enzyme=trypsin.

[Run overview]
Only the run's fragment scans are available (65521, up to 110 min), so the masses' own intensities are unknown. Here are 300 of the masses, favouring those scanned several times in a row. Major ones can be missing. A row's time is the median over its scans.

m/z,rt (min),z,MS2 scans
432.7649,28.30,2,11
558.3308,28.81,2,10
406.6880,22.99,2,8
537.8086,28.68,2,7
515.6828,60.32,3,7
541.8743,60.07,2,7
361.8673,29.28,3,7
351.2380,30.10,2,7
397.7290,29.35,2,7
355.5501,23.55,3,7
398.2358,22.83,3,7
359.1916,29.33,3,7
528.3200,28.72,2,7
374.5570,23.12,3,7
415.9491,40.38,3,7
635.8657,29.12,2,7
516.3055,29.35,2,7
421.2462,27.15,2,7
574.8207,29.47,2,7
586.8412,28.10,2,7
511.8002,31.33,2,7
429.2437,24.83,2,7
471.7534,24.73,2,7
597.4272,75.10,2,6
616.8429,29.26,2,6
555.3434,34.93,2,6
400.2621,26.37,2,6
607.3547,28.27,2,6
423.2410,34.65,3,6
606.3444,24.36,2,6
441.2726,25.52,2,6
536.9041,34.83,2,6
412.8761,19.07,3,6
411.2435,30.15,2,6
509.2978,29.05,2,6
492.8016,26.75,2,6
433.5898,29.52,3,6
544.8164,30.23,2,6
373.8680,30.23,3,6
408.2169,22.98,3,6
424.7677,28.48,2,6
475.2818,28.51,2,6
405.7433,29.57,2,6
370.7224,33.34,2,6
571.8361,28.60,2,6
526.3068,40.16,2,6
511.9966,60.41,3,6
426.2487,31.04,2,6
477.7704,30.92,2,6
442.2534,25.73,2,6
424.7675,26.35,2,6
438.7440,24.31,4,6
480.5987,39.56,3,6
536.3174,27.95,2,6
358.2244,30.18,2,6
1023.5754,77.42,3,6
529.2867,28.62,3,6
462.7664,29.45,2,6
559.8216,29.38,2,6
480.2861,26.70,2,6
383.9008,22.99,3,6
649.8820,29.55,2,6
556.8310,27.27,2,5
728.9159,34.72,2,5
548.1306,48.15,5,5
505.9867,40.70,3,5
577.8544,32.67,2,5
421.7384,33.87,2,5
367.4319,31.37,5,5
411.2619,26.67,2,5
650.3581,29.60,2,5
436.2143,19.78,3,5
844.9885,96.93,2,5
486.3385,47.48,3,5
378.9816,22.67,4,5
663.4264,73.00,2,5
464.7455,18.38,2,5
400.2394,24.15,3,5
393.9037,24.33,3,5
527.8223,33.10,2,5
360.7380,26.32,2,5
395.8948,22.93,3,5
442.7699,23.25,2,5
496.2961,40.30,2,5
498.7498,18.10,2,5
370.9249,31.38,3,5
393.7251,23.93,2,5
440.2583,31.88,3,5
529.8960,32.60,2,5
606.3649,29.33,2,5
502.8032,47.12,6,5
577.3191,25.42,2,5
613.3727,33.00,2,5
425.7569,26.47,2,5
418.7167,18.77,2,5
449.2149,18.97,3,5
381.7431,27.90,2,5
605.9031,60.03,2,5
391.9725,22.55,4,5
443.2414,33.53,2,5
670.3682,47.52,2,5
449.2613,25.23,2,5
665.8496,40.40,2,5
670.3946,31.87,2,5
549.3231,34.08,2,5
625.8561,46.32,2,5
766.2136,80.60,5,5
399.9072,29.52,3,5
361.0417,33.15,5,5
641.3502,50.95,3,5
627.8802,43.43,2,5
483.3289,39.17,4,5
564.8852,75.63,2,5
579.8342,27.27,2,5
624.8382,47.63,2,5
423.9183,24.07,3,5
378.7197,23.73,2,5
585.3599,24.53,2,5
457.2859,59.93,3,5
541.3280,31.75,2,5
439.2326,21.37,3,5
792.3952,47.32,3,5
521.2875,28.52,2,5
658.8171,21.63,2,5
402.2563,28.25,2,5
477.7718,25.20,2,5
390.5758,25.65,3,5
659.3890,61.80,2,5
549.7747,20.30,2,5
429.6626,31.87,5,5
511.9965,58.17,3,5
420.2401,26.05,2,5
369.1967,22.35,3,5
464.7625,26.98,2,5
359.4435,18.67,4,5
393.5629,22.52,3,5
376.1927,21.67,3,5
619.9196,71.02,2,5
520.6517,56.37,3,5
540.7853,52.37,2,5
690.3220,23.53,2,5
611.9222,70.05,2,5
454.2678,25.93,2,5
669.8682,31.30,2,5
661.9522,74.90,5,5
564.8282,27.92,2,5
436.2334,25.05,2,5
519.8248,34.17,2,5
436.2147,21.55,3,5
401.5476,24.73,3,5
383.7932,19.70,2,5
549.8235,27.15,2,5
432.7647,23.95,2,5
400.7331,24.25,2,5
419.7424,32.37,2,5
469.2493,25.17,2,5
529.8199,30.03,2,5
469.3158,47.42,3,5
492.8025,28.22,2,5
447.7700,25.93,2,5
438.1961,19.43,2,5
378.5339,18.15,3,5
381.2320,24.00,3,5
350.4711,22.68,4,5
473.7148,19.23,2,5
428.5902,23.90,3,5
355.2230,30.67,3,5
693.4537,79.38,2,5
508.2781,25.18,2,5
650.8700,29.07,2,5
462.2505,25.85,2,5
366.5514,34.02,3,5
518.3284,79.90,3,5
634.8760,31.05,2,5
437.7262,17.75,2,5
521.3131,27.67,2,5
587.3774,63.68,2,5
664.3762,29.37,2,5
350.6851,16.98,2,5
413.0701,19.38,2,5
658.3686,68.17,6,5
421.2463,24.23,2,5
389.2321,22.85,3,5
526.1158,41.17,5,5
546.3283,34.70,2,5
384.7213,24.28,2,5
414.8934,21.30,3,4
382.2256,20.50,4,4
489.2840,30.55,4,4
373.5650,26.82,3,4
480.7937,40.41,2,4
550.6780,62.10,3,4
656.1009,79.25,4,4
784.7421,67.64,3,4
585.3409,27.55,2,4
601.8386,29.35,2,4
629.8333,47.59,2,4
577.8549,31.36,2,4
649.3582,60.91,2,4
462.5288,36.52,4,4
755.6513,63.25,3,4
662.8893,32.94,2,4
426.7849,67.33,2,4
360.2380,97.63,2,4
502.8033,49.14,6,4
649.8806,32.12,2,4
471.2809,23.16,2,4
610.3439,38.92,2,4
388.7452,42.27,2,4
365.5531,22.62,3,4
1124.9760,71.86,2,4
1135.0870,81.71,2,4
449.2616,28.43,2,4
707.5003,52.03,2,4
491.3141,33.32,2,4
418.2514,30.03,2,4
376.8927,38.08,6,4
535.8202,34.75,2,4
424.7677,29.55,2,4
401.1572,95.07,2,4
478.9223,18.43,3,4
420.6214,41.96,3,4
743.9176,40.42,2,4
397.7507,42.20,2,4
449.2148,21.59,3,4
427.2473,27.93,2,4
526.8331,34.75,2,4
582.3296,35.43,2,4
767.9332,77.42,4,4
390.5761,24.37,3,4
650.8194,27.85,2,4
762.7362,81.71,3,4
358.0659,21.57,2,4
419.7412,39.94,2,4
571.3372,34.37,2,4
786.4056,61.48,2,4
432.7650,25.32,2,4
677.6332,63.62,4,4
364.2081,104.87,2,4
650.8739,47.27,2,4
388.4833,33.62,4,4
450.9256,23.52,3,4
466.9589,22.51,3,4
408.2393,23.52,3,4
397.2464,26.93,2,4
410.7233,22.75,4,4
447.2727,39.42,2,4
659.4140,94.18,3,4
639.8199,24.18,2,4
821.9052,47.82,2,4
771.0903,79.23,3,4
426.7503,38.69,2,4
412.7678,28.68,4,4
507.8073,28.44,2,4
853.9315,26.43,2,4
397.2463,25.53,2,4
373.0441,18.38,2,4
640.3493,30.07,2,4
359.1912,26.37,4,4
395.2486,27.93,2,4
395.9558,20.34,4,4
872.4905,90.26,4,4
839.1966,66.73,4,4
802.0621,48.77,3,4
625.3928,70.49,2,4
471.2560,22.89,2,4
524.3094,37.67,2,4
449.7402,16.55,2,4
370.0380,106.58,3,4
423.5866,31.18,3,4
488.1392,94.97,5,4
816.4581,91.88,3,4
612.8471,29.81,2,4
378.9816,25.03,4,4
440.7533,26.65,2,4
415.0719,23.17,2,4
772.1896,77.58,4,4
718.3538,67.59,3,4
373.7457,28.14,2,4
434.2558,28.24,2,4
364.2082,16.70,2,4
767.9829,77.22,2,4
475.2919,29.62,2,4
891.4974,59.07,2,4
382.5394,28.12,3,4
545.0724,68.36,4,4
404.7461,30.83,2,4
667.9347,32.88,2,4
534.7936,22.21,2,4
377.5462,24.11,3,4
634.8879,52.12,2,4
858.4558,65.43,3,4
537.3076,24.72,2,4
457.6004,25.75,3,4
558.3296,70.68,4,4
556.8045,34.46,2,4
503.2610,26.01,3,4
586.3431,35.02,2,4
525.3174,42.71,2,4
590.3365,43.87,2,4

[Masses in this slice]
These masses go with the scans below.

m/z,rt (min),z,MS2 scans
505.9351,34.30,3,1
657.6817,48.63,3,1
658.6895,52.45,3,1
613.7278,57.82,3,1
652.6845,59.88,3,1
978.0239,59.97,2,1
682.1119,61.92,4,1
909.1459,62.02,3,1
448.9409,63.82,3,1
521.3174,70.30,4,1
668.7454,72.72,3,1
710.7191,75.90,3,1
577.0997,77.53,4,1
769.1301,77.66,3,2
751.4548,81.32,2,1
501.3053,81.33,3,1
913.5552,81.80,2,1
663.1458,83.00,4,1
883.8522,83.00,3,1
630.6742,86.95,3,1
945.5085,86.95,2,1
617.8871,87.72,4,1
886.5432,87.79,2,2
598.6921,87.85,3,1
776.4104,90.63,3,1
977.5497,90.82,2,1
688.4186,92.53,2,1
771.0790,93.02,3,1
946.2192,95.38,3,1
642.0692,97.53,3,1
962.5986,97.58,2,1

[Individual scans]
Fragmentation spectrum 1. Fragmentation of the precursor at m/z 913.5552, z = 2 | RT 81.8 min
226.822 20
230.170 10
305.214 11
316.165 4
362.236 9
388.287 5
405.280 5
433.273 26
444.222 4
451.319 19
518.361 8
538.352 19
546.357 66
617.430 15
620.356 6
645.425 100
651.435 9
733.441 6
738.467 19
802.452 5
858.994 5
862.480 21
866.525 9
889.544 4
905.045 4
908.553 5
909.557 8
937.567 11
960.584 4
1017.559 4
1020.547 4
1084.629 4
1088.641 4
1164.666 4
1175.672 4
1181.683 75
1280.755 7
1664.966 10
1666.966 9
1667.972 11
Proposed peptides:
1. (tmtpro)-GALVPFAQSLSK(tmtpro)	0.99
Fragment assignments:
226.822 20 none
230.170 10 none
305.214 11 intact tag
316.165 4 int PFA
362.236 9 b1
388.287 5 none
405.280 5 a2
433.273 26 b2
444.222 4 int PFAQ
451.319 19 y1
518.361 8 a3
538.352 19 y2
546.357 66 b3
617.430 15 a4
620.356 6 none
645.425 100 b4
651.435 9 y3
733.441 6 none
738.467 19 y4
802.452 5 none
858.994 5 none
862.480 21 none
866.525 9 y5
889.544 4 b6
905.045 4 prec-NH3++
908.553 5 none
909.557 8 none
937.567 11 y6
960.584 4 b7
1017.559 4 none
1020.547 4 none
1084.629 4 y7
1088.641 4 b8
1164.666 4 y8-NH3
1175.672 4 b9
1181.683 75 y8
1280.755 7 y9
1664.966 10 none
1666.966 9 none
1667.972 11 none

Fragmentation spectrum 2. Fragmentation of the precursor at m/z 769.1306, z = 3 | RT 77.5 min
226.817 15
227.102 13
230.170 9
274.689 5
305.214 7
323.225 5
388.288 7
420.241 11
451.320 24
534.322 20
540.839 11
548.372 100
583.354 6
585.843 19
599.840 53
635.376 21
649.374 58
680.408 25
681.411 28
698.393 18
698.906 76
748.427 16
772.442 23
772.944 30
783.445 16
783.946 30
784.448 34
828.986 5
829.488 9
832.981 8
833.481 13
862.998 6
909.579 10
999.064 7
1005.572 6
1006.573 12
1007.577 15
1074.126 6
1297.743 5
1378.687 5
Proposed peptides:
1. (tmtpro)-DK(tmtpro)TNMVVFLTPK(tmtpro)	0.99
Fragment assignments:
226.817 15 none
227.102 13 none
230.170 9 none
274.689 5 y2++
305.214 7 intact tag
323.225 5 none
388.288 7 none
420.241 11 b1
451.320 24 y1
534.322 20 b4++
540.839 11 none
548.372 100 y2
583.354 6 none
585.843 19 none
599.840 53 b5++
635.376 21 none
649.374 58 b6++
680.408 25 none
681.411 28 none
698.393 18 none
698.906 76 b7++
748.427 16 none
772.442 23 b8++
772.944 30 b8++ isotope
783.445 16 none
783.946 30 none
784.448 34 none
828.986 5 b9++
829.488 9 b9++ isotope
832.981 8 none
833.481 13 none
862.998 6 none
909.579 10 y5
999.064 7 none
1005.572 6 none
1006.573 12 none
1007.577 15 none
1074.126 6 none
1297.743 5 b6
1378.687 5 none

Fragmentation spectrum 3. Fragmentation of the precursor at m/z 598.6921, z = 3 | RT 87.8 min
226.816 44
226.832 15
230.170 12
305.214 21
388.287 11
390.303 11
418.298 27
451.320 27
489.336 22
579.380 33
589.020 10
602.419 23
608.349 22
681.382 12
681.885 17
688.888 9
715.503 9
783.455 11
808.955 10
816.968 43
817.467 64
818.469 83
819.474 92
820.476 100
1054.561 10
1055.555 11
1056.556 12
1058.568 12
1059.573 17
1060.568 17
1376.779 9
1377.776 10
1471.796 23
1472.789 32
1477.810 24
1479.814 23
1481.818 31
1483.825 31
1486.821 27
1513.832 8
Proposed peptides:
1. (tmtpro)-IALISYIDGAK(tmtpro) with a sodium ion in place of a proton (+21.982 Da); the site is not settled	0.90
Fragment assignments:
226.816 44 none
226.832 15 none
230.170 12 none
305.214 21 intact tag
388.287 11 none
390.303 11 a1
418.298 27 b1
451.320 27 y1
489.336 22 b2
579.380 33 y3
589.020 10 none
602.419 23 b3
608.349 22 none
681.382 12 none
681.885 17 none
688.888 9 y10++
715.503 9 b4
783.455 11 none
808.955 10 none
816.968 43 none
817.467 64 none
818.469 83 none
819.474 92 none
820.476 100 none
1054.561 10 none
1055.555 11 none
1056.556 12 none
1058.568 12 none
1059.573 17 none
1060.568 17 none
1376.779 9 y10
1377.776 10 y10 isotope
1471.796 23 none
1472.789 32 none
1477.810 24 none
1479.814 23 none
1481.818 31 none
1483.825 31 none
1486.821 27 none
1513.832 8 none

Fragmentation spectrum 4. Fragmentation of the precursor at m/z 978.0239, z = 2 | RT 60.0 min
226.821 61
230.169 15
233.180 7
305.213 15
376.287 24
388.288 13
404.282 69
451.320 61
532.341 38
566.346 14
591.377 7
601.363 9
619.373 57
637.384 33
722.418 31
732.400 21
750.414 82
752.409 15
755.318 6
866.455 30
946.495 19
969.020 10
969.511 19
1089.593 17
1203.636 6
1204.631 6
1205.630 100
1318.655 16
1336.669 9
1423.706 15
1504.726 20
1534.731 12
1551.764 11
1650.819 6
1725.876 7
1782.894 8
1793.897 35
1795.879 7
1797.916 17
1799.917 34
Proposed peptides:
1. (tmtpro)-VQSMPEINDADK(tmtpro)	0.99
Fragment assignments:
226.821 61 none
230.169 15 none
233.180 7 none
305.213 15 intact tag
376.287 24 a1
388.288 13 none
404.282 69 b1
451.320 61 y1
532.341 38 b2
566.346 14 y2
591.377 7 a3
601.363 9 b3-H2O
619.373 57 b3
637.384 33 y3
722.418 31 a4
732.400 21 b4-H2O
750.414 82 b4
752.409 15 y4
755.318 6 none
866.455 30 y5
946.495 19 none
969.020 10 prec-H2O++
969.511 19 prec-NH3++
1089.593 17 b7
1203.636 6 b8
1204.631 6 b8 isotope
1205.630 100 y8
1318.655 16 b9
1336.669 9 y9
1423.706 15 y10
1504.726 20 b11
1534.731 12 y11-NH3
1551.764 11 y11
1650.819 6 none
1725.876 7 none
1782.894 8 none
1793.897 35 none
1795.879 7 none
1797.916 17 none
1799.917 34 none

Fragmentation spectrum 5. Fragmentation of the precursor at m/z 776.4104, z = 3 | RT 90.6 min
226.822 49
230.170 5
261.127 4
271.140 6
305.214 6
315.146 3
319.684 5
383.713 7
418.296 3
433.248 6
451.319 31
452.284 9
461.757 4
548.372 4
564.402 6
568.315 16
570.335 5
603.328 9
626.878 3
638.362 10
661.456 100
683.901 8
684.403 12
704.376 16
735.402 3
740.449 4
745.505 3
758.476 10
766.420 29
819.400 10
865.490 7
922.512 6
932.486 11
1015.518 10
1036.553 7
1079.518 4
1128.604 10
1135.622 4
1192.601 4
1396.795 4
Proposed peptides:
1. (tmtpro)-FWQVGNVLM(ox)LDTPTMVR	0.99
Fragment assignments:
226.822 49 none
230.170 5 none
261.127 4 none
271.140 6 int VGN
305.214 6 intact tag
315.146 3 none
319.684 5 none
383.713 7 none
418.296 3 none
433.248 6 none
451.319 31 none
452.284 9 b1
461.757 4 none
548.372 4 none
564.402 6 none
568.315 16 none
570.335 5 none
603.328 9 y5
626.878 3 none
638.362 10 b2
661.456 100 none
683.901 8 none
684.403 12 none
704.376 16 y6
735.402 3 none
740.449 4 none
745.505 3 none
758.476 10 none
766.420 29 b3
819.400 10 y7
865.490 7 b4
922.512 6 b5
932.486 11 y8
1015.518 10 y9-CH4SO
1036.553 7 b6
1079.518 4 y9
1128.604 10 y10-CH4SO
1135.622 4 b7
1192.601 4 y10
1396.795 4 none

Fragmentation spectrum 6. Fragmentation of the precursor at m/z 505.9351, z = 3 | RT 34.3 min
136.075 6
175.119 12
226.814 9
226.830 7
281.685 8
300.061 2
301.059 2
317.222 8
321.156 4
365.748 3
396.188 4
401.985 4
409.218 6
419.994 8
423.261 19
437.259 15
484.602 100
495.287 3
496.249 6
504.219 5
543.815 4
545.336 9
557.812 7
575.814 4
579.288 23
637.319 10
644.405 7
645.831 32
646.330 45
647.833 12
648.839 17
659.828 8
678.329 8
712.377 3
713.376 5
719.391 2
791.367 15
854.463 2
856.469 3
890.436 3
Proposed peptides:
1. (tmtpro)-TRVPDM(ox)SAYR	0.99
Fragment assignments:
136.075 6 imm(Y)
175.119 12 y1
226.814 9 none
226.830 7 none
281.685 8 b2++
300.061 2 none
301.059 2 none
317.222 8 none
321.156 4 y2-NH3
365.748 3 none
396.188 4 none
401.985 4 none
409.218 6 y3
419.994 8 none
423.261 19 none
437.259 15 b5++
484.602 100 prec-CH4SO+++
495.287 3 none
496.249 6 y4
504.219 5 none
543.815 4 none
545.336 9 b2-NH3
557.812 7 none
575.814 4 none
579.288 23 y5-CH4SO
637.319 10 none
644.405 7 b3-NH3
645.831 32 none
646.330 45 none
647.833 12 none
648.839 17 none
659.828 8 none
678.329 8 none
712.377 3 none
713.376 5 none
719.391 2 none
791.367 15 y7-CH4SO
854.463 2 none
856.469 3 none
890.436 3 y8-CH4SO

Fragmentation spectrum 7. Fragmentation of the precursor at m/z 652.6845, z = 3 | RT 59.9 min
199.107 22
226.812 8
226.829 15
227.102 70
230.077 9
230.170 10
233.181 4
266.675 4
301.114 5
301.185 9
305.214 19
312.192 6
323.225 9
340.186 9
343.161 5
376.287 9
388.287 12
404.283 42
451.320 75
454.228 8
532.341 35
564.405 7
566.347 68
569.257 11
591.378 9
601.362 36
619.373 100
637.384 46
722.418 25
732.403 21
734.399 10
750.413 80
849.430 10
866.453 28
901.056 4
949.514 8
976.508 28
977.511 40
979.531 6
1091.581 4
Proposed peptides:
1. (tmtpro)-VQSMPEINDADK(tmtpro) at M+1	0.99
Fragment assignments:
199.107 22 int PE-CO
226.812 8 none
226.829 15 none
227.102 70 int PE
230.077 9 int ND
230.170 10 none
233.181 4 none
266.675 4 none
301.114 5 int NDA
301.185 9 none
305.214 19 intact tag
312.192 6 none
323.225 9 none
340.186 9 int PEI
343.161 5 int IND
376.287 9 a1
388.287 12 none
404.283 42 b1
451.320 75 y1
454.228 8 int PEIN
532.341 35 b2
564.405 7 none
566.347 68 y2
569.257 11 int PEIND
591.378 9 a3
601.362 36 b3-H2O
619.373 100 b3
637.384 46 y3
722.418 25 a4
732.403 21 b4-H2O
734.399 10 y4-H2O
750.413 80 b4
849.430 10 y5-NH3
866.453 28 y5
901.056 4 none
949.514 8 none
976.508 28 b6
977.511 40 b6 isotope
979.531 6 y6
1091.581 4 none

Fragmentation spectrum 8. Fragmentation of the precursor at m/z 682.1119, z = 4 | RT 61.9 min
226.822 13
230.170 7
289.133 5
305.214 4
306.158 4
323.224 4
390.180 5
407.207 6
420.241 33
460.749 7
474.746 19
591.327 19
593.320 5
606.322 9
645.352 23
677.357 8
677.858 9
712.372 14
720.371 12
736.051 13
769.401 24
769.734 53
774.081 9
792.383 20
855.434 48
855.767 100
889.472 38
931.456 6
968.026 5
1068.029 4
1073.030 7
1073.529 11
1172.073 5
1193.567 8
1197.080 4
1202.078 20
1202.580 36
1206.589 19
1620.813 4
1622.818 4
Proposed peptides:
1. (tmtpro)-DWADRPGEENK(tmtpro)VEAITMR	0.99
Fragment assignments:
226.822 13 none
230.170 7 none
289.133 5 y2-NH3
305.214 4 intact tag
306.158 4 y2
323.224 4 none
390.180 5 y3-NH3
407.207 6 y3
420.241 33 b1
460.749 7 none
474.746 19 b5++
591.327 19 y5
593.320 5 y13+++
606.322 9 b2
645.352 23 y14+++
677.357 8 b3
677.858 9 prec-NH3++++
712.372 14 b13+++
720.371 12 y6
736.051 13 b14+++
769.401 24 y17+++
769.734 53 y17+++ isotope
774.081 9 none
792.383 20 b4
855.434 48 none
855.767 100 none
889.472 38 y13++
931.456 6 b5-NH3
968.026 5 none
1068.029 4 none
1073.030 7 none
1073.529 11 none
1172.073 5 none
1193.567 8 none
1197.080 4 none
1202.078 20 none
1202.580 36 none
1206.589 19 none
1620.813 4 none
1622.818 4 none

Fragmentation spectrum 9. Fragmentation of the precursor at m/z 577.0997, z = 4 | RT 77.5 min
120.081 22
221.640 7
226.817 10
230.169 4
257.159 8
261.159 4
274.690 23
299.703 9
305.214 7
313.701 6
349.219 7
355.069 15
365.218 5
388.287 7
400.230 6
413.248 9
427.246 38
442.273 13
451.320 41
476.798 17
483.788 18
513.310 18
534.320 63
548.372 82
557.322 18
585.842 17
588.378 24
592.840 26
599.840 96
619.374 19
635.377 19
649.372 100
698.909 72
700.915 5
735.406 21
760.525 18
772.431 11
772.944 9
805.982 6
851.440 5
The same neutral mass as scan 2, in a different charge state and at about the same time. The peaks in common include that scan's b4++, b5++, b6++, b7++, y1, y2 and y2++.
Proposed peptides:
1. (tmtpro)-DK(tmtpro)TNMVVFLTPK(tmtpro)	0.99
Fragment assignments:
120.081 22 imm(F)
221.640 7 none
226.817 10 none
230.169 4 none
257.159 8 none
261.159 4 int FL
274.690 23 y2++
299.703 9 none
305.214 7 intact tag
313.701 6 none
349.219 7 none
355.069 15 none
365.218 5 none
388.287 7 none
400.230 6 none
413.248 9 none
427.246 38 none
442.273 13 none
451.320 41 y1
476.798 17 none
483.788 18 none
513.310 18 none
534.320 63 b4++
548.372 82 y2
557.322 18 none
585.842 17 none
588.378 24 none
592.840 26 none
599.840 96 b5++
619.374 19 none
635.377 19 none
649.372 100 b6++
698.909 72 b7++
700.915 5 none
735.406 21 none
760.525 18 none
772.431 11 none
772.944 9 none
805.982 6 none
851.440 5 none

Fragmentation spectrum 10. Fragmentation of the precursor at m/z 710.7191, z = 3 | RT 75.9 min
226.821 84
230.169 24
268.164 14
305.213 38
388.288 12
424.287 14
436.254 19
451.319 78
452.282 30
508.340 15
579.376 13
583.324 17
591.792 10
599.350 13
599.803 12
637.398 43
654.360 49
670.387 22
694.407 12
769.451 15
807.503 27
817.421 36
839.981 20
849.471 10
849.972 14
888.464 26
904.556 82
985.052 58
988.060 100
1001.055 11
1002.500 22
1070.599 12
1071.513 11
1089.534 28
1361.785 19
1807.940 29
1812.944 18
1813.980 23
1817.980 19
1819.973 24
Proposed peptides:
1. (tmtpro)-MFAYANSHPGLWK(tmtpro)	0.99
Fragment assignments:
226.821 84 none
230.169 24 none
268.164 14 int PGL
305.213 38 intact tag
388.288 12 none
424.287 14 none
436.254 19 b1
451.319 78 y1
452.282 30 none
508.340 15 none
579.376 13 none
583.324 17 b2
591.792 10 none
599.350 13 none
599.803 12 none
637.398 43 y2
654.360 49 b3
670.387 22 none
694.407 12 none
769.451 15 none
807.503 27 y4
817.421 36 b4
839.981 20 none
849.471 10 none
849.972 14 none
888.464 26 b5
904.556 82 y5
985.052 58 none
988.060 100 none
1001.055 11 none
1002.500 22 b6
1070.599 12 none
1071.513 11 none
1089.534 28 b7
1361.785 19 none
1807.940 29 none
1812.944 18 none
1813.980 23 none
1817.980 19 none
1819.973 24 none

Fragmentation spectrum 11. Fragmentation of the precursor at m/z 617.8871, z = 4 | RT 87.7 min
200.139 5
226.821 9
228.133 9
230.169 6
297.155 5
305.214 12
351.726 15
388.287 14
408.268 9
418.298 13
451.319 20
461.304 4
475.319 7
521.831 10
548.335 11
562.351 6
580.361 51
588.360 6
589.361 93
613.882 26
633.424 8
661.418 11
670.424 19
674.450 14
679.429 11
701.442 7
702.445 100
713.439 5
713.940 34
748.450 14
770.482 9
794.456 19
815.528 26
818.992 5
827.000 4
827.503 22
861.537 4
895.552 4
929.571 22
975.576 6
Proposed peptides:
1. (tmtpro)-IGNLLNLSLK(tmtpro)DVEK(tmtpro)	0.99
Fragment assignments:
200.139 5 int NL-CO
226.821 9 none
228.133 9 int NL
230.169 6 none
297.155 5 none
305.214 12 intact tag
351.726 15 none
388.287 14 none
408.268 9 none
418.298 13 b1
451.319 20 y1
461.304 4 none
475.319 7 b2
521.831 10 none
548.335 11 int K(tmtpro)D
562.351 6 y2-H2O
580.361 51 y2
588.360 6 none
589.361 93 b3
613.882 26 y5++
633.424 8 int SLK(tmtpro)
661.418 11 y3-H2O
670.424 19 y6++
674.450 14 a4
679.429 11 y3
701.442 7 none
702.445 100 b4
713.439 5 none
713.940 34 y7++
748.450 14 int SLK(tmtpro)D
770.482 9 y8++
794.456 19 y4
815.528 26 b5
818.992 5 y9-NH3++
827.000 4 none
827.503 22 y9++
861.537 4 none
895.552 4 b11++
929.571 22 b6
975.576 6 none

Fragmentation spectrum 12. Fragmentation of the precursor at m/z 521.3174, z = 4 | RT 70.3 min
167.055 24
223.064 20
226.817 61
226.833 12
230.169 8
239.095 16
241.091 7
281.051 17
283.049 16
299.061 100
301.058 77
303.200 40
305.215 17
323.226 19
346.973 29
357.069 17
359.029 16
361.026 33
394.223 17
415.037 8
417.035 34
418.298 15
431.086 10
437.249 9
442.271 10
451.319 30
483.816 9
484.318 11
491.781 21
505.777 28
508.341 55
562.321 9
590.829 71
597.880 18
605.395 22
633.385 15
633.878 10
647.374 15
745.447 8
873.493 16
Proposed peptides:
1. (tmtpro)-HFGLNHLGLLAPGK(tmtpro)	0.99
Fragment assignments:
167.055 24 none
223.064 20 none
226.817 61 none
226.833 12 none
230.169 8 none
239.095 16 none
241.091 7 none
281.051 17 none
283.049 16 none
299.061 100 none
301.058 77 none
303.200 40 y3++
305.215 17 intact tag
323.226 19 none
346.973 29 none
357.069 17 none
359.029 16 none
361.026 33 none
394.223 17 b8+++
415.037 8 none
417.035 34 none
418.298 15 none
431.086 10 none
437.249 9 b5++
442.271 10 b1
451.319 30 y1
483.816 9 none
484.318 11 none
491.781 21 none
505.777 28 b6++
508.341 55 y2
562.321 9 b7++
590.829 71 b8++
597.880 18 none
605.395 22 y3
633.385 15 none
633.878 10 none
647.374 15 b9++
745.447 8 none
873.493 16 b5

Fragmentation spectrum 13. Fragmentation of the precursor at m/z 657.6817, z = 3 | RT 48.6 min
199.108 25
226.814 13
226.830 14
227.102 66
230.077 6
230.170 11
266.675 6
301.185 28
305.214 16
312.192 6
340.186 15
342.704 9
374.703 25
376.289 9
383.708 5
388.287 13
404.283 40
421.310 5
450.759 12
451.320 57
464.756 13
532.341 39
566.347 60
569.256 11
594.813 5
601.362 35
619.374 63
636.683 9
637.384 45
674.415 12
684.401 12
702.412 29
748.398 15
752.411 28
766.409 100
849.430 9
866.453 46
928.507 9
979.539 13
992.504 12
Relative to scan 4, the neutral mass is about 15.99 Da heavier. Shared peaks include scan 4's b1, b2, b3, y1, y2, y3, y4 and y5. Shifted by that mass: that scan's b4 to 766.409.
Proposed peptides:
1. (tmtpro)-VQSM(ox)PEINDADK(tmtpro)	0.99
Fragment assignments:
199.108 25 int PE-CO
226.814 13 none
226.830 14 none
227.102 66 int PE
230.077 6 int ND
230.170 11 none
266.675 6 none
301.185 28 none
305.214 16 intact tag
312.192 6 none
340.186 15 int PEI
342.704 9 none
374.703 25 none
376.289 9 a1
383.708 5 none
388.287 13 none
404.283 40 b1
421.310 5 none
450.759 12 none
451.320 57 y1
464.756 13 none
532.341 39 b2
566.347 60 y2
569.256 11 int PEIND
594.813 5 y8-NH3++
601.362 35 b3-H2O
619.374 63 b3
636.683 9 none
637.384 45 y3
674.415 12 none
684.401 12 none
702.412 29 b4-CH4SO
748.398 15 b4-H2O
752.411 28 y4
766.409 100 b4
849.430 9 y5-NH3
866.453 46 y5
928.507 9 b6-CH4SO
979.539 13 y6
992.504 12 b6

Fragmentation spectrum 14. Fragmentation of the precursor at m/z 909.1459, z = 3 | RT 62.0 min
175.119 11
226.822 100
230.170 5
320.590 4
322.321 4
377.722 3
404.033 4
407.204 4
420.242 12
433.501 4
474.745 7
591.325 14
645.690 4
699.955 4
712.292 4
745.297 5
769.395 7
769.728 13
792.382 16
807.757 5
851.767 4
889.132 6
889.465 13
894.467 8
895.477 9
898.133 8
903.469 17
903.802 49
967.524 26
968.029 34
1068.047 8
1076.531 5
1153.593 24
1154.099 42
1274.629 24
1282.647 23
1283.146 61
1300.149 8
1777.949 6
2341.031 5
Same neutral mass as scan 8, at another charge and at about the same time. Recurring here: that scan's b1, b4, b5++, y3, y5, y13++ and y17+++.
Proposed peptides:
1. (tmtpro)-DWADRPGEENK(tmtpro)VEAITMR	0.90
Fragment assignments:
175.119 11 y1
226.822 100 none
230.170 5 none
320.590 4 none
322.321 4 none
377.722 3 none
404.033 4 none
407.204 4 y3
420.242 12 b1
433.501 4 none
474.745 7 b5++
591.325 14 y5
645.690 4 none
699.955 4 none
712.292 4 none
745.297 5 none
769.395 7 y17+++
769.728 13 y17+++ isotope
792.382 16 b4
807.757 5 none
851.767 4 none
889.132 6 none
889.465 13 y13++
894.467 8 none
895.477 9 none
898.133 8 none
903.469 17 prec-NH3+++
903.802 49 prec-NH3+++ isotope
967.524 26 y14++
968.029 34 y14++ isotope
1068.047 8 b13++
1076.531 5 none
1153.593 24 y17++
1154.099 42 y17++ isotope
1274.629 24 none
1282.647 23 none
1283.146 61 none
1300.149 8 none
1777.949 6 y13
2341.031 5 none

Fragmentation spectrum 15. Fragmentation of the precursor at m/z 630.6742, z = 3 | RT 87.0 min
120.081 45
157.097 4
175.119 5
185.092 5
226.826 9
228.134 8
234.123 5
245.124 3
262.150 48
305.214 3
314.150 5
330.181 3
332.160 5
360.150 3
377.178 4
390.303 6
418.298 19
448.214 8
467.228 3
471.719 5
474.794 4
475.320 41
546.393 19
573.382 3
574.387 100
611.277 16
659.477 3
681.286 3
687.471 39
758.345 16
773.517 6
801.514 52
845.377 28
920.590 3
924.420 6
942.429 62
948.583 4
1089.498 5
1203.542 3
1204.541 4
Proposed peptides:
1. (tmtpro)-IGVINFPSFYADSR	0.99
Fragment assignments:
120.081 45 imm(F)
157.097 4 int GV
175.119 5 y1
185.092 5 int PS
226.826 9 none
228.134 8 int IN
234.123 5 none
245.124 3 y2-NH3
262.150 48 y2
305.214 3 intact tag
314.150 5 int FPS-H2O
330.181 3 none
332.160 5 int FPS
360.150 3 y3-NH3
377.178 4 y3
390.303 6 a1
418.298 19 b1
448.214 8 y4
467.228 3 none
471.719 5 y8++
474.794 4 none
475.320 41 b2
546.393 19 a3
573.382 3 none
574.387 100 b3
611.277 16 y5
659.477 3 a4
681.286 3 int PSFYAD
687.471 39 b4
758.345 16 y6
773.517 6 a5
801.514 52 b5
845.377 28 y7
920.590 3 a6
924.420 6 y8-H2O
942.429 62 y8
948.583 4 b6
1089.498 5 y9
1203.542 3 y10
1204.541 4 y10 isotope

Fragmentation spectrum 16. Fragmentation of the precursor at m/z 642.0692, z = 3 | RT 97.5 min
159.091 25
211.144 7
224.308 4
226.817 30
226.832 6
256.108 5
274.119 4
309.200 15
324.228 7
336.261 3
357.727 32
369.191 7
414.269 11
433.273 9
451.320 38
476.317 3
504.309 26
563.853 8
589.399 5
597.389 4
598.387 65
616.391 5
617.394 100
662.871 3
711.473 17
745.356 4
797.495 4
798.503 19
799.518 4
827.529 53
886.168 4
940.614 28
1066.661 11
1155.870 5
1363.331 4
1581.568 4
Proposed peptides:
1. (tmtpro)-QALPLLWSLFK(tmtpro)	0.99
Fragment assignments:
159.091 25 imm(W)
211.144 7 int LP
224.308 4 none
226.817 30 none
226.832 6 none
256.108 5 int WS-H2O
274.119 4 int WS
309.200 15 none
324.228 7 int LPL
336.261 3 none
357.727 32 none
369.191 7 none
414.269 11 none
433.273 9 b1
451.320 38 y1
476.317 3 a2
504.309 26 b2
563.853 8 none
589.399 5 a3
597.389 4 none
598.387 65 y2
616.391 5 none
617.394 100 b3
662.871 3 none
711.473 17 y3
745.356 4 none
797.495 4 none
798.503 19 y4
799.518 4 none
827.529 53 b5
886.168 4 none
940.614 28 b6
1066.661 11 none
1155.870 5 none
1363.331 4 none
1581.568 4 none

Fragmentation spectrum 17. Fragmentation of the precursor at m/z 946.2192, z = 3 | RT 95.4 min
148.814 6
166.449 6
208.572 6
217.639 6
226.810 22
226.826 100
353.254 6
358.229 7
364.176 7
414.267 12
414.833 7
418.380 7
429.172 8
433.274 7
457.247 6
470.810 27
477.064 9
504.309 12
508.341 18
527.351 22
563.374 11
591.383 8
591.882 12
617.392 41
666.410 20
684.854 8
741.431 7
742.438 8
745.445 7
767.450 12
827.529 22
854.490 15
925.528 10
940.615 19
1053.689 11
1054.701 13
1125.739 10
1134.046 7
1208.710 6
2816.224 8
Proposed peptides:
1. (tmtpro)-QALPILLAGANDFIGLASTGTGK(tmtpro)	0.99
Fragment assignments:
148.814 6 none
166.449 6 none
208.572 6 none
217.639 6 none
226.810 22 none
226.826 100 none
353.254 6 none
358.229 7 none
364.176 7 none
414.267 12 none
414.833 7 none
418.380 7 none
429.172 8 none
433.274 7 b1
457.247 6 none
470.810 27 none
477.064 9 none
504.309 12 b2
508.341 18 y2
527.351 22 none
563.374 11 none
591.383 8 y3-H2O
591.882 12 none
617.392 41 b3
666.410 20 y4
684.854 8 none
741.431 7 none
742.438 8 none
745.445 7 none
767.450 12 y5
827.529 22 b5
854.490 15 y6
925.528 10 y7
940.615 19 b6
1053.689 11 b7
1054.701 13 b7 isotope
1125.739 10 none
1134.046 7 none
1208.710 6 y10
2816.224 8 none

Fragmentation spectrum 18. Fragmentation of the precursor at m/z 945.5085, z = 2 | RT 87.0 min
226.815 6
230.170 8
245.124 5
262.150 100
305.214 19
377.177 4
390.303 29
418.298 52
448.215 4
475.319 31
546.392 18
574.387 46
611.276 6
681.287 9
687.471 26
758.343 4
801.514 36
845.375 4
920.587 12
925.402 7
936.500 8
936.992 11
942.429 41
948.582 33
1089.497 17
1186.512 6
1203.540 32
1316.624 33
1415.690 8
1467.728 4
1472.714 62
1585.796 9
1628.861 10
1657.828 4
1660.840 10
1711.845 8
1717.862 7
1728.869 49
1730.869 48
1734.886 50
The same neutral mass as scan 15, at another charge and at about the same time. Shared peaks include scan 15's y3, y4, y5, y6, y7, y8, y9 and y10.
Proposed peptides:
1. (tmtpro)-IGVINFPSFYADSR	0.99
Fragment assignments:
226.815 6 none
230.170 8 none
245.124 5 y2-NH3
262.150 100 y2
305.214 19 intact tag
377.177 4 y3
390.303 29 a1
418.298 52 b1
448.215 4 y4
475.319 31 b2
546.392 18 a3
574.387 46 b3
611.276 6 y5
681.287 9 int PSFYAD
687.471 26 b4
758.343 4 y6
801.514 36 b5
845.375 4 y7
920.587 12 a6
925.402 7 y8-NH3
936.500 8 prec-H2O++
936.992 11 prec-NH3++
942.429 41 y8
948.582 33 b6
1089.497 17 y9
1186.512 6 y10-NH3
1203.540 32 y10
1316.624 33 y11
1415.690 8 y12
1467.728 4 none
1472.714 62 y13
1585.796 9 none
1628.861 10 b12
1657.828 4 none
1660.840 10 none
1711.845 8 none
1717.862 7 none
1728.869 49 none
1730.869 48 none
1734.886 50 none

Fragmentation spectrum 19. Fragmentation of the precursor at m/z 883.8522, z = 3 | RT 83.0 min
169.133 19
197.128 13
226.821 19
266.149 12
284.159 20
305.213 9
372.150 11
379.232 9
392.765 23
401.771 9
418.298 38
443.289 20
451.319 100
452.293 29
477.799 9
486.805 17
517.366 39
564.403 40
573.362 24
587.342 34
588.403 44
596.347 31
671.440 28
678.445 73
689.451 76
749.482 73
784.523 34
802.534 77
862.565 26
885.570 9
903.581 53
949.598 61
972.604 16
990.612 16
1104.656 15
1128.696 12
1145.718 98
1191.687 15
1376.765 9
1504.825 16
Proposed peptides:
1. (tmtpro)-IVATITSNSAGGQPVSLANLK(tmtpro)	0.99
Fragment assignments:
169.133 19 int PV-CO
197.128 13 int PV
226.821 19 none
266.149 12 int PVS-H2O
284.159 20 int PVS
305.213 9 intact tag
372.150 11 none
379.232 9 none
392.765 23 none
401.771 9 none
418.298 38 b1
443.289 20 none
451.319 100 y1
452.293 29 none
477.799 9 none
486.805 17 none
517.366 39 b2
564.403 40 y2
573.362 24 y8++
587.342 34 none
588.403 44 b3
596.347 31 none
671.440 28 b4-H2O
678.445 73 y3
689.451 76 b4
749.482 73 y4
784.523 34 b5-H2O
802.534 77 b5
862.565 26 y5
885.570 9 b6-H2O
903.581 53 b6
949.598 61 y6
972.604 16 b7-H2O
990.612 16 b7
1104.656 15 b8
1128.696 12 y8-NH3
1145.718 98 y8
1191.687 15 b9
1376.765 9 b12
1504.825 16 b13

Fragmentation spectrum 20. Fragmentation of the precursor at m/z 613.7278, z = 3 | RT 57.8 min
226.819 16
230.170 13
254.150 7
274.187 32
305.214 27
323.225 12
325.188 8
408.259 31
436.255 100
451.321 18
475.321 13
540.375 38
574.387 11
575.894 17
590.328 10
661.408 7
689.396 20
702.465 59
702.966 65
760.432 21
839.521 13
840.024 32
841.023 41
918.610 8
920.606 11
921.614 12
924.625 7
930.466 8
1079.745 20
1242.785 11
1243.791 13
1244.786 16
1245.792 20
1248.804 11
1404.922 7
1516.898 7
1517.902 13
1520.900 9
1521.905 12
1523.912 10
Proposed peptides:
1. (tmtpro)-MPGVAPVK(tmtpro)K(tmtpro)	0.99
Fragment assignments:
226.819 16 none
230.170 13 none
254.150 7 int PGV
274.187 32 none
305.214 27 intact tag
323.225 12 none
325.188 8 int PGVA
408.259 31 a1
436.255 100 b1
451.321 18 y1
475.321 13 none
540.375 38 y4++
574.387 11 none
575.894 17 y5++
590.328 10 b3
661.408 7 none
689.396 20 b4
702.465 59 y8++
702.966 65 y8++ isotope
760.432 21 b5
839.521 13 none
840.024 32 none
841.023 41 none
918.610 8 none
920.606 11 none
921.614 12 none
924.625 7 none
930.466 8 none
1079.745 20 y4
1242.785 11 none
1243.791 13 none
1244.786 16 none
1245.792 20 none
1248.804 11 none
1404.922 7 none
1516.898 7 none
1517.902 13 none
1520.900 9 none
1521.905 12 none
1523.912 10 none

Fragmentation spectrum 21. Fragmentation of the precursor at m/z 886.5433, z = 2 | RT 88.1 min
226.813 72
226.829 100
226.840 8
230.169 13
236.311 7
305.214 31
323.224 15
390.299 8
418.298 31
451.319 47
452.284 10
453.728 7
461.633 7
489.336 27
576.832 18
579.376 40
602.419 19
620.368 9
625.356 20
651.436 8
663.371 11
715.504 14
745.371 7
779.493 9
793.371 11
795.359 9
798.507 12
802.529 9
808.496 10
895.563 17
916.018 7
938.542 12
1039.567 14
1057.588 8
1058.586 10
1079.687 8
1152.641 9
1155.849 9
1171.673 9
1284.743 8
Compared with scan 3, the neutral mass is about 21.98 Da lighter. Shared peaks include scan 3's b1, b2, b3, b4, y1 and y3.
Proposed peptides:
1. (tmtpro)-IALISYIDGAK(tmtpro)	0.99
Fragment assignments:
226.813 72 none
226.829 100 none
226.840 8 none
230.169 13 none
236.311 7 none
305.214 31 intact tag
323.224 15 none
390.299 8 a1
418.298 31 b1
451.319 47 y1
452.284 10 none
453.728 7 none
461.633 7 none
489.336 27 b2
576.832 18 y8-H2O++
579.376 40 y3
602.419 19 b3
620.368 9 none
625.356 20 none
651.436 8 none
663.371 11 none
715.504 14 b4
745.371 7 none
779.493 9 none
793.371 11 none
795.359 9 none
798.507 12 none
802.529 9 b5
808.496 10 none
895.563 17 none
916.018 7 none
938.542 12 none
1039.567 14 y7-H2O
1057.588 8 y7
1058.586 10 y7 isotope
1079.687 8 none
1152.641 9 none
1155.849 9 none
1171.673 9 none
1284.743 8 none

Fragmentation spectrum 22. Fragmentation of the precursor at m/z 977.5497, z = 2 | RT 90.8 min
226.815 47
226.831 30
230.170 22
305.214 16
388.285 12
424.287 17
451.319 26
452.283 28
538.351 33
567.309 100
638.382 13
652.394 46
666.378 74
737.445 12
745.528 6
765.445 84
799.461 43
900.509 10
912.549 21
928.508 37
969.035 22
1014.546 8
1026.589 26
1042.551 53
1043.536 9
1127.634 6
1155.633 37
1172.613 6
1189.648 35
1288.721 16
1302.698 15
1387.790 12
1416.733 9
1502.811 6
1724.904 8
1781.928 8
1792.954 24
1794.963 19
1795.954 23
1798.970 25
Proposed peptides:
1. (tmtpro)-FDVVYNLFNSK(tmtpro)	0.99
Fragment assignments:
226.815 47 none
226.831 30 none
230.170 22 none
305.214 16 intact tag
388.285 12 none
424.287 17 a1
451.319 26 y1
452.283 28 b1
538.351 33 y2
567.309 100 b2
638.382 13 a3
652.394 46 y3
666.378 74 b3
737.445 12 a4
745.528 6 none
765.445 84 b4
799.461 43 y4
900.509 10 a5
912.549 21 y5
928.508 37 b5
969.035 22 prec-NH3++
1014.546 8 none
1026.589 26 y6
1042.551 53 b6
1043.536 9 none
1127.634 6 a7
1155.633 37 b7
1172.613 6 none
1189.648 35 y7
1288.721 16 y8
1302.698 15 b8
1387.790 12 y9
1416.733 9 b9
1502.811 6 y10
1724.904 8 none
1781.928 8 none
1792.954 24 none
1794.963 19 none
1795.954 23 none
1798.970 25 none

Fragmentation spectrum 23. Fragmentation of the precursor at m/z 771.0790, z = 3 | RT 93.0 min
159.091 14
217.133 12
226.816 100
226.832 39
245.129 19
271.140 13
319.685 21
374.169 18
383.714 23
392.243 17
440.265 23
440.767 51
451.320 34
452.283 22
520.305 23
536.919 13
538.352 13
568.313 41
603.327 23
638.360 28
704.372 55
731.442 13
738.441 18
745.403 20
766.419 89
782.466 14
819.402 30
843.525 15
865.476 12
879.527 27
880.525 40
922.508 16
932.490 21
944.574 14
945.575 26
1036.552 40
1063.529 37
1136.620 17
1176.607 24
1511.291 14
Against scan 5, the neutral mass is about 15.99 Da lighter. Recurring here: scan 5's b2, b3, b5, b6, y5, y6, y7 and y8. Moved by the same mass: that scan's y9 to 1063.529, y10 to 1176.607.
Proposed peptides:
1. (tmtpro)-FWQVGNVLMLDTPTMVR	0.99
Fragment assignments:
159.091 14 imm(W)
217.133 12 none
226.816 100 none
226.832 39 none
245.129 19 y4-NH3++
271.140 13 int VGN
319.685 21 none
374.169 18 none
383.714 23 none
392.243 17 none
440.265 23 none
440.767 51 none
451.320 34 none
452.283 22 b1
520.305 23 none
536.919 13 none
538.352 13 none
568.313 41 none
603.327 23 y5
638.360 28 b2
704.372 55 y6
731.442 13 none
738.441 18 none
745.403 20 none
766.419 89 b3
782.466 14 none
819.402 30 y7
843.525 15 none
865.476 12 none
879.527 27 none
880.525 40 none
922.508 16 b5
932.490 21 y8
944.574 14 none
945.575 26 none
1036.552 40 b6
1063.529 37 y9
1136.620 17 none
1176.607 24 y10
1511.291 14 none
Probable second peptide in the scan: (tmtpro)-TNPLLTPFELPPFSK(tmtpro) (3+, m/z 770.45): 451.320 y1; 520.305 b2; 538.352 y2; 782.466 y4; 843.525 b5; 879.527 y5; 944.574 b6

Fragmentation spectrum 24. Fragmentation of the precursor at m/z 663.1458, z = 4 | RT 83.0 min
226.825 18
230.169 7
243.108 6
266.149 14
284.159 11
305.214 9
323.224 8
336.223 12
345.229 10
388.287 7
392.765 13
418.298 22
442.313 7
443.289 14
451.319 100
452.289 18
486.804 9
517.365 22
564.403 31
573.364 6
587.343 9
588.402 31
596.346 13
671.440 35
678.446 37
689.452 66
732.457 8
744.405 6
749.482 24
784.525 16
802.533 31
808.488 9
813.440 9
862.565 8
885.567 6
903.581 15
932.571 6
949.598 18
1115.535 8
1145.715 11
The same neutral mass as scan 19, in a different charge state and at about the same time. Shared peaks include scan 19's y1, y2, y3, y4, y5, y6, y8 and y8++.
Proposed peptides:
1. (tmtpro)-IVATITSNSAGGQPVSLANLK(tmtpro)	0.90
Fragment assignments:
226.825 18 none
230.169 7 none
243.108 6 int GGQ
266.149 14 int PVS-H2O
284.159 11 int PVS
305.214 9 intact tag
323.224 8 none
336.223 12 none
345.229 10 none
388.287 7 none
392.765 13 none
418.298 22 b1
442.313 7 none
443.289 14 none
451.319 100 y1
452.289 18 none
486.804 9 none
517.365 22 b2
564.403 31 y2
573.364 6 y8++
587.343 9 none
588.402 31 b3
596.346 13 none
671.440 35 b4-H2O
678.446 37 y3
689.452 66 b4
732.457 8 y4-NH3
744.405 6 none
749.482 24 y4
784.525 16 b5-H2O
802.533 31 b5
808.488 9 none
813.440 9 none
862.565 8 y5
885.567 6 b6-H2O
903.581 15 b6
932.571 6 y6-NH3
949.598 18 y6
1115.535 8 none
1145.715 11 y8

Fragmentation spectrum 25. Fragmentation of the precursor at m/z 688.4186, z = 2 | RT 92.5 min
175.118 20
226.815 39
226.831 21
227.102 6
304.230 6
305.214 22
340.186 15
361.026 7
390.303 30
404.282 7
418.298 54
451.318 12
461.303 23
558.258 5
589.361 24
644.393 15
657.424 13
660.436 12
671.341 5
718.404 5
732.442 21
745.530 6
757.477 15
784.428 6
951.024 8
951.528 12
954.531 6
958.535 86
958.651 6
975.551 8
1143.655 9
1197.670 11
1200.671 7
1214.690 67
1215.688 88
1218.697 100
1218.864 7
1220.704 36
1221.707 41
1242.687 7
Proposed peptides:
1. (tmtpro)-LPELMSLLR	0.98
Fragment assignments:
175.118 20 y1
226.815 39 none
226.831 21 none
227.102 6 none
304.230 6 none
305.214 22 intact tag
340.186 15 int PEL
361.026 7 none
390.303 30 a1
404.282 7 none
418.298 54 b1
451.318 12 none
461.303 23 none
558.258 5 int PELMS
589.361 24 none
644.393 15 b3
657.424 13 none
660.436 12 none
671.341 5 int PELMSL
718.404 5 none
732.442 21 y6
745.530 6 none
757.477 15 b4
784.428 6 none
951.024 8 none
951.528 12 none
954.531 6 none
958.535 86 y8
958.651 6 none
975.551 8 b6
1143.655 9 none
1197.670 11 none
1200.671 7 none
1214.690 67 none
1215.688 88 none
1218.697 100 none
1218.864 7 none
1220.704 36 none
1221.707 41 none
1242.687 7 none

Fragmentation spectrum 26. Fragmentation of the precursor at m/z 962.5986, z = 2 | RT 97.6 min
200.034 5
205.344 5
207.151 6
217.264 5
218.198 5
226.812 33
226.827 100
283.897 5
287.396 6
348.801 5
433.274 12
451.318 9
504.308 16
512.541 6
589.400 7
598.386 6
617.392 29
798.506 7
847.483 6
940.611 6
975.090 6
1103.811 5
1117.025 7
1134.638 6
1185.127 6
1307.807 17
Same neutral mass as scan 16, at another charge and at about the same time. Recurring here: that scan's b1, b2, b3, b6, y1, y2 and y4.
Proposed peptides:
1. (tmtpro)-QALPLLWSLFK(tmtpro)	0.99
Fragment assignments:
200.034 5 none
205.344 5 none
207.151 6 none
217.264 5 none
218.198 5 none
226.812 33 none
226.827 100 none
283.897 5 none
287.396 6 none
348.801 5 none
433.274 12 b1
451.318 9 y1
504.308 16 b2
512.541 6 none
589.400 7 a3
598.386 6 y2
617.392 29 b3
798.506 7 y4
847.483 6 none
940.611 6 b6
975.090 6 none
1103.811 5 none
1117.025 7 none
1134.638 6 none
1185.127 6 none
1307.807 17 y8

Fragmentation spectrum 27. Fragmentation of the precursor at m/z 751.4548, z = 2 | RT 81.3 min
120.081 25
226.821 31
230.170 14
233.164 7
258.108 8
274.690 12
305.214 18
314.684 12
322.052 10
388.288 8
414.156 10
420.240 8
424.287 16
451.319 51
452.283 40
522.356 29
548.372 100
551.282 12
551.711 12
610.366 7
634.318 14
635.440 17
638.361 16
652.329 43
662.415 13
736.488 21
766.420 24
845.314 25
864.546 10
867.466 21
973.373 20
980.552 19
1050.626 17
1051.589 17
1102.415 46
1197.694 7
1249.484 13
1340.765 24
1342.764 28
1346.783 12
Proposed peptides:
1. (tmtpro)-FWQTLAK(tmtpro)	0.99
Fragment assignments:
120.081 25 imm(F)
226.821 31 none
230.170 14 none
233.164 7 none
258.108 8 none
274.690 12 none
305.214 18 intact tag
314.684 12 none
322.052 10 none
388.288 8 none
414.156 10 none
420.240 8 none
424.287 16 a1
451.319 51 y1
452.283 40 b1
522.356 29 y2
548.372 100 none
551.282 12 none
551.711 12 none
610.366 7 a2
634.318 14 none
635.440 17 y3
638.361 16 b2
652.329 43 none
662.415 13 none
736.488 21 y4
766.420 24 b3
845.314 25 none
864.546 10 y5
867.466 21 b4
973.373 20 none
980.552 19 b5
1050.626 17 y6
1051.589 17 b6
1102.415 46 none
1197.694 7 none
1249.484 13 none
1340.765 24 none
1342.764 28 none
1346.783 12 none

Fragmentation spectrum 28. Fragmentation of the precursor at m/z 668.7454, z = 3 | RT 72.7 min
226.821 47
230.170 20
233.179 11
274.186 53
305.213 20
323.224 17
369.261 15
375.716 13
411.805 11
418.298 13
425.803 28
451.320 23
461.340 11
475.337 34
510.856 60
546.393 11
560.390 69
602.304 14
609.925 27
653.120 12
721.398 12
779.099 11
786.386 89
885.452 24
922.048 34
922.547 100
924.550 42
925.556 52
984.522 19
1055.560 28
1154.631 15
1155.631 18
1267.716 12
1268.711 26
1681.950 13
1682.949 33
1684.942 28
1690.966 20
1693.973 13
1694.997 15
Proposed peptides:
1. (tmtpro)-K(tmtpro)LVAVVPSPSWGR	0.99
Fragment assignments:
226.821 47 none
230.170 20 none
233.179 11 none
274.186 53 none
305.213 20 intact tag
323.224 17 none
369.261 15 b1++
375.716 13 none
411.805 11 none
418.298 13 none
425.803 28 b2++
451.320 23 none
461.340 11 none
475.337 34 b3++
510.856 60 b4++
546.393 11 none
560.390 69 b5++
602.304 14 y5
609.925 27 b6++
653.120 12 none
721.398 12 none
779.099 11 none
786.386 89 y7
885.452 24 y8
922.048 34 none
922.547 100 none
924.550 42 none
925.556 52 none
984.522 19 y9
1055.560 28 y10
1154.631 15 y11
1155.631 18 y11 isotope
1267.716 12 y12
1268.711 26 none
1681.950 13 none
1682.949 33 none
1684.942 28 none
1690.966 20 none
1693.973 13 none
1694.997 15 none

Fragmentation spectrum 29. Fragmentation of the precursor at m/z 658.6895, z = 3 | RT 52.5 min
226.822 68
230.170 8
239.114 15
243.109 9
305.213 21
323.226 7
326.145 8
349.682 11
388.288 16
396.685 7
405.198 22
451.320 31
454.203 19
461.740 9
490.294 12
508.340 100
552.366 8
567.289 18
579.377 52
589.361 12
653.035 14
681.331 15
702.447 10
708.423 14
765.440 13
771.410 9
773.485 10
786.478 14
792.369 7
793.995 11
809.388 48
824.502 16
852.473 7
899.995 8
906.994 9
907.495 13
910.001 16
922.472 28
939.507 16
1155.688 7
Proposed peptides:
1. THSQINQILSSGEAGK(tmtpro)	0.99
Fragment assignments:
226.822 68 none
230.170 8 none
239.114 15 b2
243.109 9 int NQ
305.213 21 intact tag
323.226 7 none
326.145 8 b3
349.682 11 none
388.288 16 none
396.685 7 b7-NH3++
405.198 22 b7++
451.320 31 y1
454.203 19 b4
461.740 9 b8++
490.294 12 none
508.340 100 y2
552.366 8 none
567.289 18 b5
579.377 52 y3
589.361 12 none
653.035 14 none
681.331 15 b6
702.447 10 none
708.423 14 y4
765.440 13 y5
771.410 9 none
773.485 10 none
786.478 14 none
792.369 7 b7-NH3
793.995 11 none
809.388 48 b7
824.502 16 none
852.473 7 y6
899.995 8 none
906.994 9 none
907.495 13 none
910.001 16 none
922.472 28 b8
939.507 16 y7
1155.688 7 none

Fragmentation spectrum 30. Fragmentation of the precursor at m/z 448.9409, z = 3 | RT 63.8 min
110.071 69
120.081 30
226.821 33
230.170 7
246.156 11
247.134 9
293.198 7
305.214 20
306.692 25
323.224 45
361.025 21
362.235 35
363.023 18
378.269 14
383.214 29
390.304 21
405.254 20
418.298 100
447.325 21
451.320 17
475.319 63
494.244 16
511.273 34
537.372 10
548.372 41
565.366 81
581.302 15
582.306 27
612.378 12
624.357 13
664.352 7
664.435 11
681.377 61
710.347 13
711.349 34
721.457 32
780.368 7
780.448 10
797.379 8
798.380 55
Proposed peptides:
1. (tmtpro)-LFVGLQHAR	0.99
Fragment assignments:
110.071 69 imm(H)
120.081 30 imm(F)
226.821 33 none
230.170 7 none
246.156 11 y2
247.134 9 none
293.198 7 none
305.214 20 intact tag
306.692 25 none
323.224 45 none
361.025 21 none
362.235 35 none
363.023 18 none
378.269 14 none
383.214 29 y3
390.304 21 a1
405.254 20 none
418.298 100 b1
447.325 21 none
451.320 17 none
475.319 63 none
494.244 16 y4-NH3
511.273 34 y4
537.372 10 a2
548.372 41 none
565.366 81 b2
581.302 15 none
582.306 27 none
612.378 12 none
624.357 13 y5
664.352 7 y6-NH3
664.435 11 b3
681.377 61 y6
710.347 13 none
711.349 34 none
721.457 32 b4
780.368 7 none
780.448 10 y7
797.379 8 none
798.380 55 none

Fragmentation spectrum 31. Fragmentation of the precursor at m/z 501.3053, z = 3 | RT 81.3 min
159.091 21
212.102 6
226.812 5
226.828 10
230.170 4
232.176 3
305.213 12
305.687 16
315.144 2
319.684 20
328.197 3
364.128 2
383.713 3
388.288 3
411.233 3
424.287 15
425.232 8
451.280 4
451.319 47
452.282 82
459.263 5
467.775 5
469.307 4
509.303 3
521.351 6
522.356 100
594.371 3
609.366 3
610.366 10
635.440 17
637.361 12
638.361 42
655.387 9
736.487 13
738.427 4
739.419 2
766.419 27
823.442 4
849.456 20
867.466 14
The same neutral mass as scan 27, at another charge and at about the same time. Shared peaks include scan 27's b1, b2, b3, b4, y1, y2, y3 and y4.
Proposed peptides:
1. (tmtpro)-FWQTLAK(tmtpro)	0.99
Fragment assignments:
159.091 21 imm(W)
212.102 6 none
226.812 5 none
226.828 10 none
230.170 4 none
232.176 3 none
305.213 12 intact tag
305.687 16 none
315.144 2 int WQ
319.684 20 none
328.197 3 none
364.128 2 none
383.713 3 none
388.288 3 none
411.233 3 none
424.287 15 a1
425.232 8 none
451.280 4 none
451.319 47 y1
452.282 82 b1
459.263 5 none
467.775 5 none
469.307 4 none
509.303 3 none
521.351 6 none
522.356 100 y2
594.371 3 none
609.366 3 none
610.366 10 a2
635.440 17 y3
637.361 12 none
638.361 42 b2
655.387 9 none
736.487 13 y4
738.427 4 a3
739.419 2 none
766.419 27 b3
823.442 4 none
849.456 20 b4-H2O
867.466 14 b4

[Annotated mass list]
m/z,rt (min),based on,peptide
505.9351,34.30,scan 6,(tmtpro)-TRVPDM(ox)SAYR
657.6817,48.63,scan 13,(tmtpro)-VQSM(ox)PEINDADK(tmtpro)
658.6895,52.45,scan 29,THSQINQILSSGEAGK(tmtpro)
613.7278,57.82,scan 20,(tmtpro)-MPGVAPVK(tmtpro)K(tmtpro)
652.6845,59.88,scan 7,(tmtpro)-VQSMPEINDADK(tmtpro) at M+1
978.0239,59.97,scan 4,(tmtpro)-VQSMPEINDADK(tmtpro)
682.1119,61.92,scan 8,(tmtpro)-DWADRPGEENK(tmtpro)VEAITMR
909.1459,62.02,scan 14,(tmtpro)-DWADRPGEENK(tmtpro)VEAITMR
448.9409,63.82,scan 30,(tmtpro)-LFVGLQHAR
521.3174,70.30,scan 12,(tmtpro)-HFGLNHLGLLAPGK(tmtpro)
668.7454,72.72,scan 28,(tmtpro)-K(tmtpro)LVAVVPSPSWGR
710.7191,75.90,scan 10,(tmtpro)-MFAYANSHPGLWK(tmtpro)
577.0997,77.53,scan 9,(tmtpro)-DK(tmtpro)TNMVVFLTPK(tmtpro)
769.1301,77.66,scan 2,(tmtpro)-DK(tmtpro)TNMVVFLTPK(tmtpro)
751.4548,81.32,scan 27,(tmtpro)-FWQTLAK(tmtpro)
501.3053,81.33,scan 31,(tmtpro)-FWQTLAK(tmtpro)
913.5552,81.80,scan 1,(tmtpro)-GALVPFAQSLSK(tmtpro)
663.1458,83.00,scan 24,(tmtpro)-IVATITSNSAGGQPVSLANLK(tmtpro)
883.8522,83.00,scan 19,(tmtpro)-IVATITSNSAGGQPVSLANLK(tmtpro)
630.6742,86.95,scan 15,(tmtpro)-IGVINFPSFYADSR
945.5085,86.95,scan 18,(tmtpro)-IGVINFPSFYADSR
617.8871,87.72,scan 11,(tmtpro)-IGNLLNLSLK(tmtpro)DVEK(tmtpro)
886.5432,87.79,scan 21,(tmtpro)-IALISYIDGAK(tmtpro)
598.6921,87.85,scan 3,"(tmtpro)-IALISYIDGAK(tmtpro) and a sodium ion in place of a proton (+21.982 Da), position not fixed by the fragments"
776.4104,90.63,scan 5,(tmtpro)-FWQVGNVLM(ox)LDTPTMVR
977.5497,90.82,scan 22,(tmtpro)-FDVVYNLFNSK(tmtpro)
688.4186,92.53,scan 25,(tmtpro)-LPELMSLLR
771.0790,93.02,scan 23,(tmtpro)-FWQVGNVLMLDTPTMVR
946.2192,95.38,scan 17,(tmtpro)-QALPILLAGANDFIGLASTGTGK(tmtpro)
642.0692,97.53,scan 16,(tmtpro)-QALPLLWSLFK(tmtpro)
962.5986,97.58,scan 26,(tmtpro)-QALPLLWSLFK(tmtpro)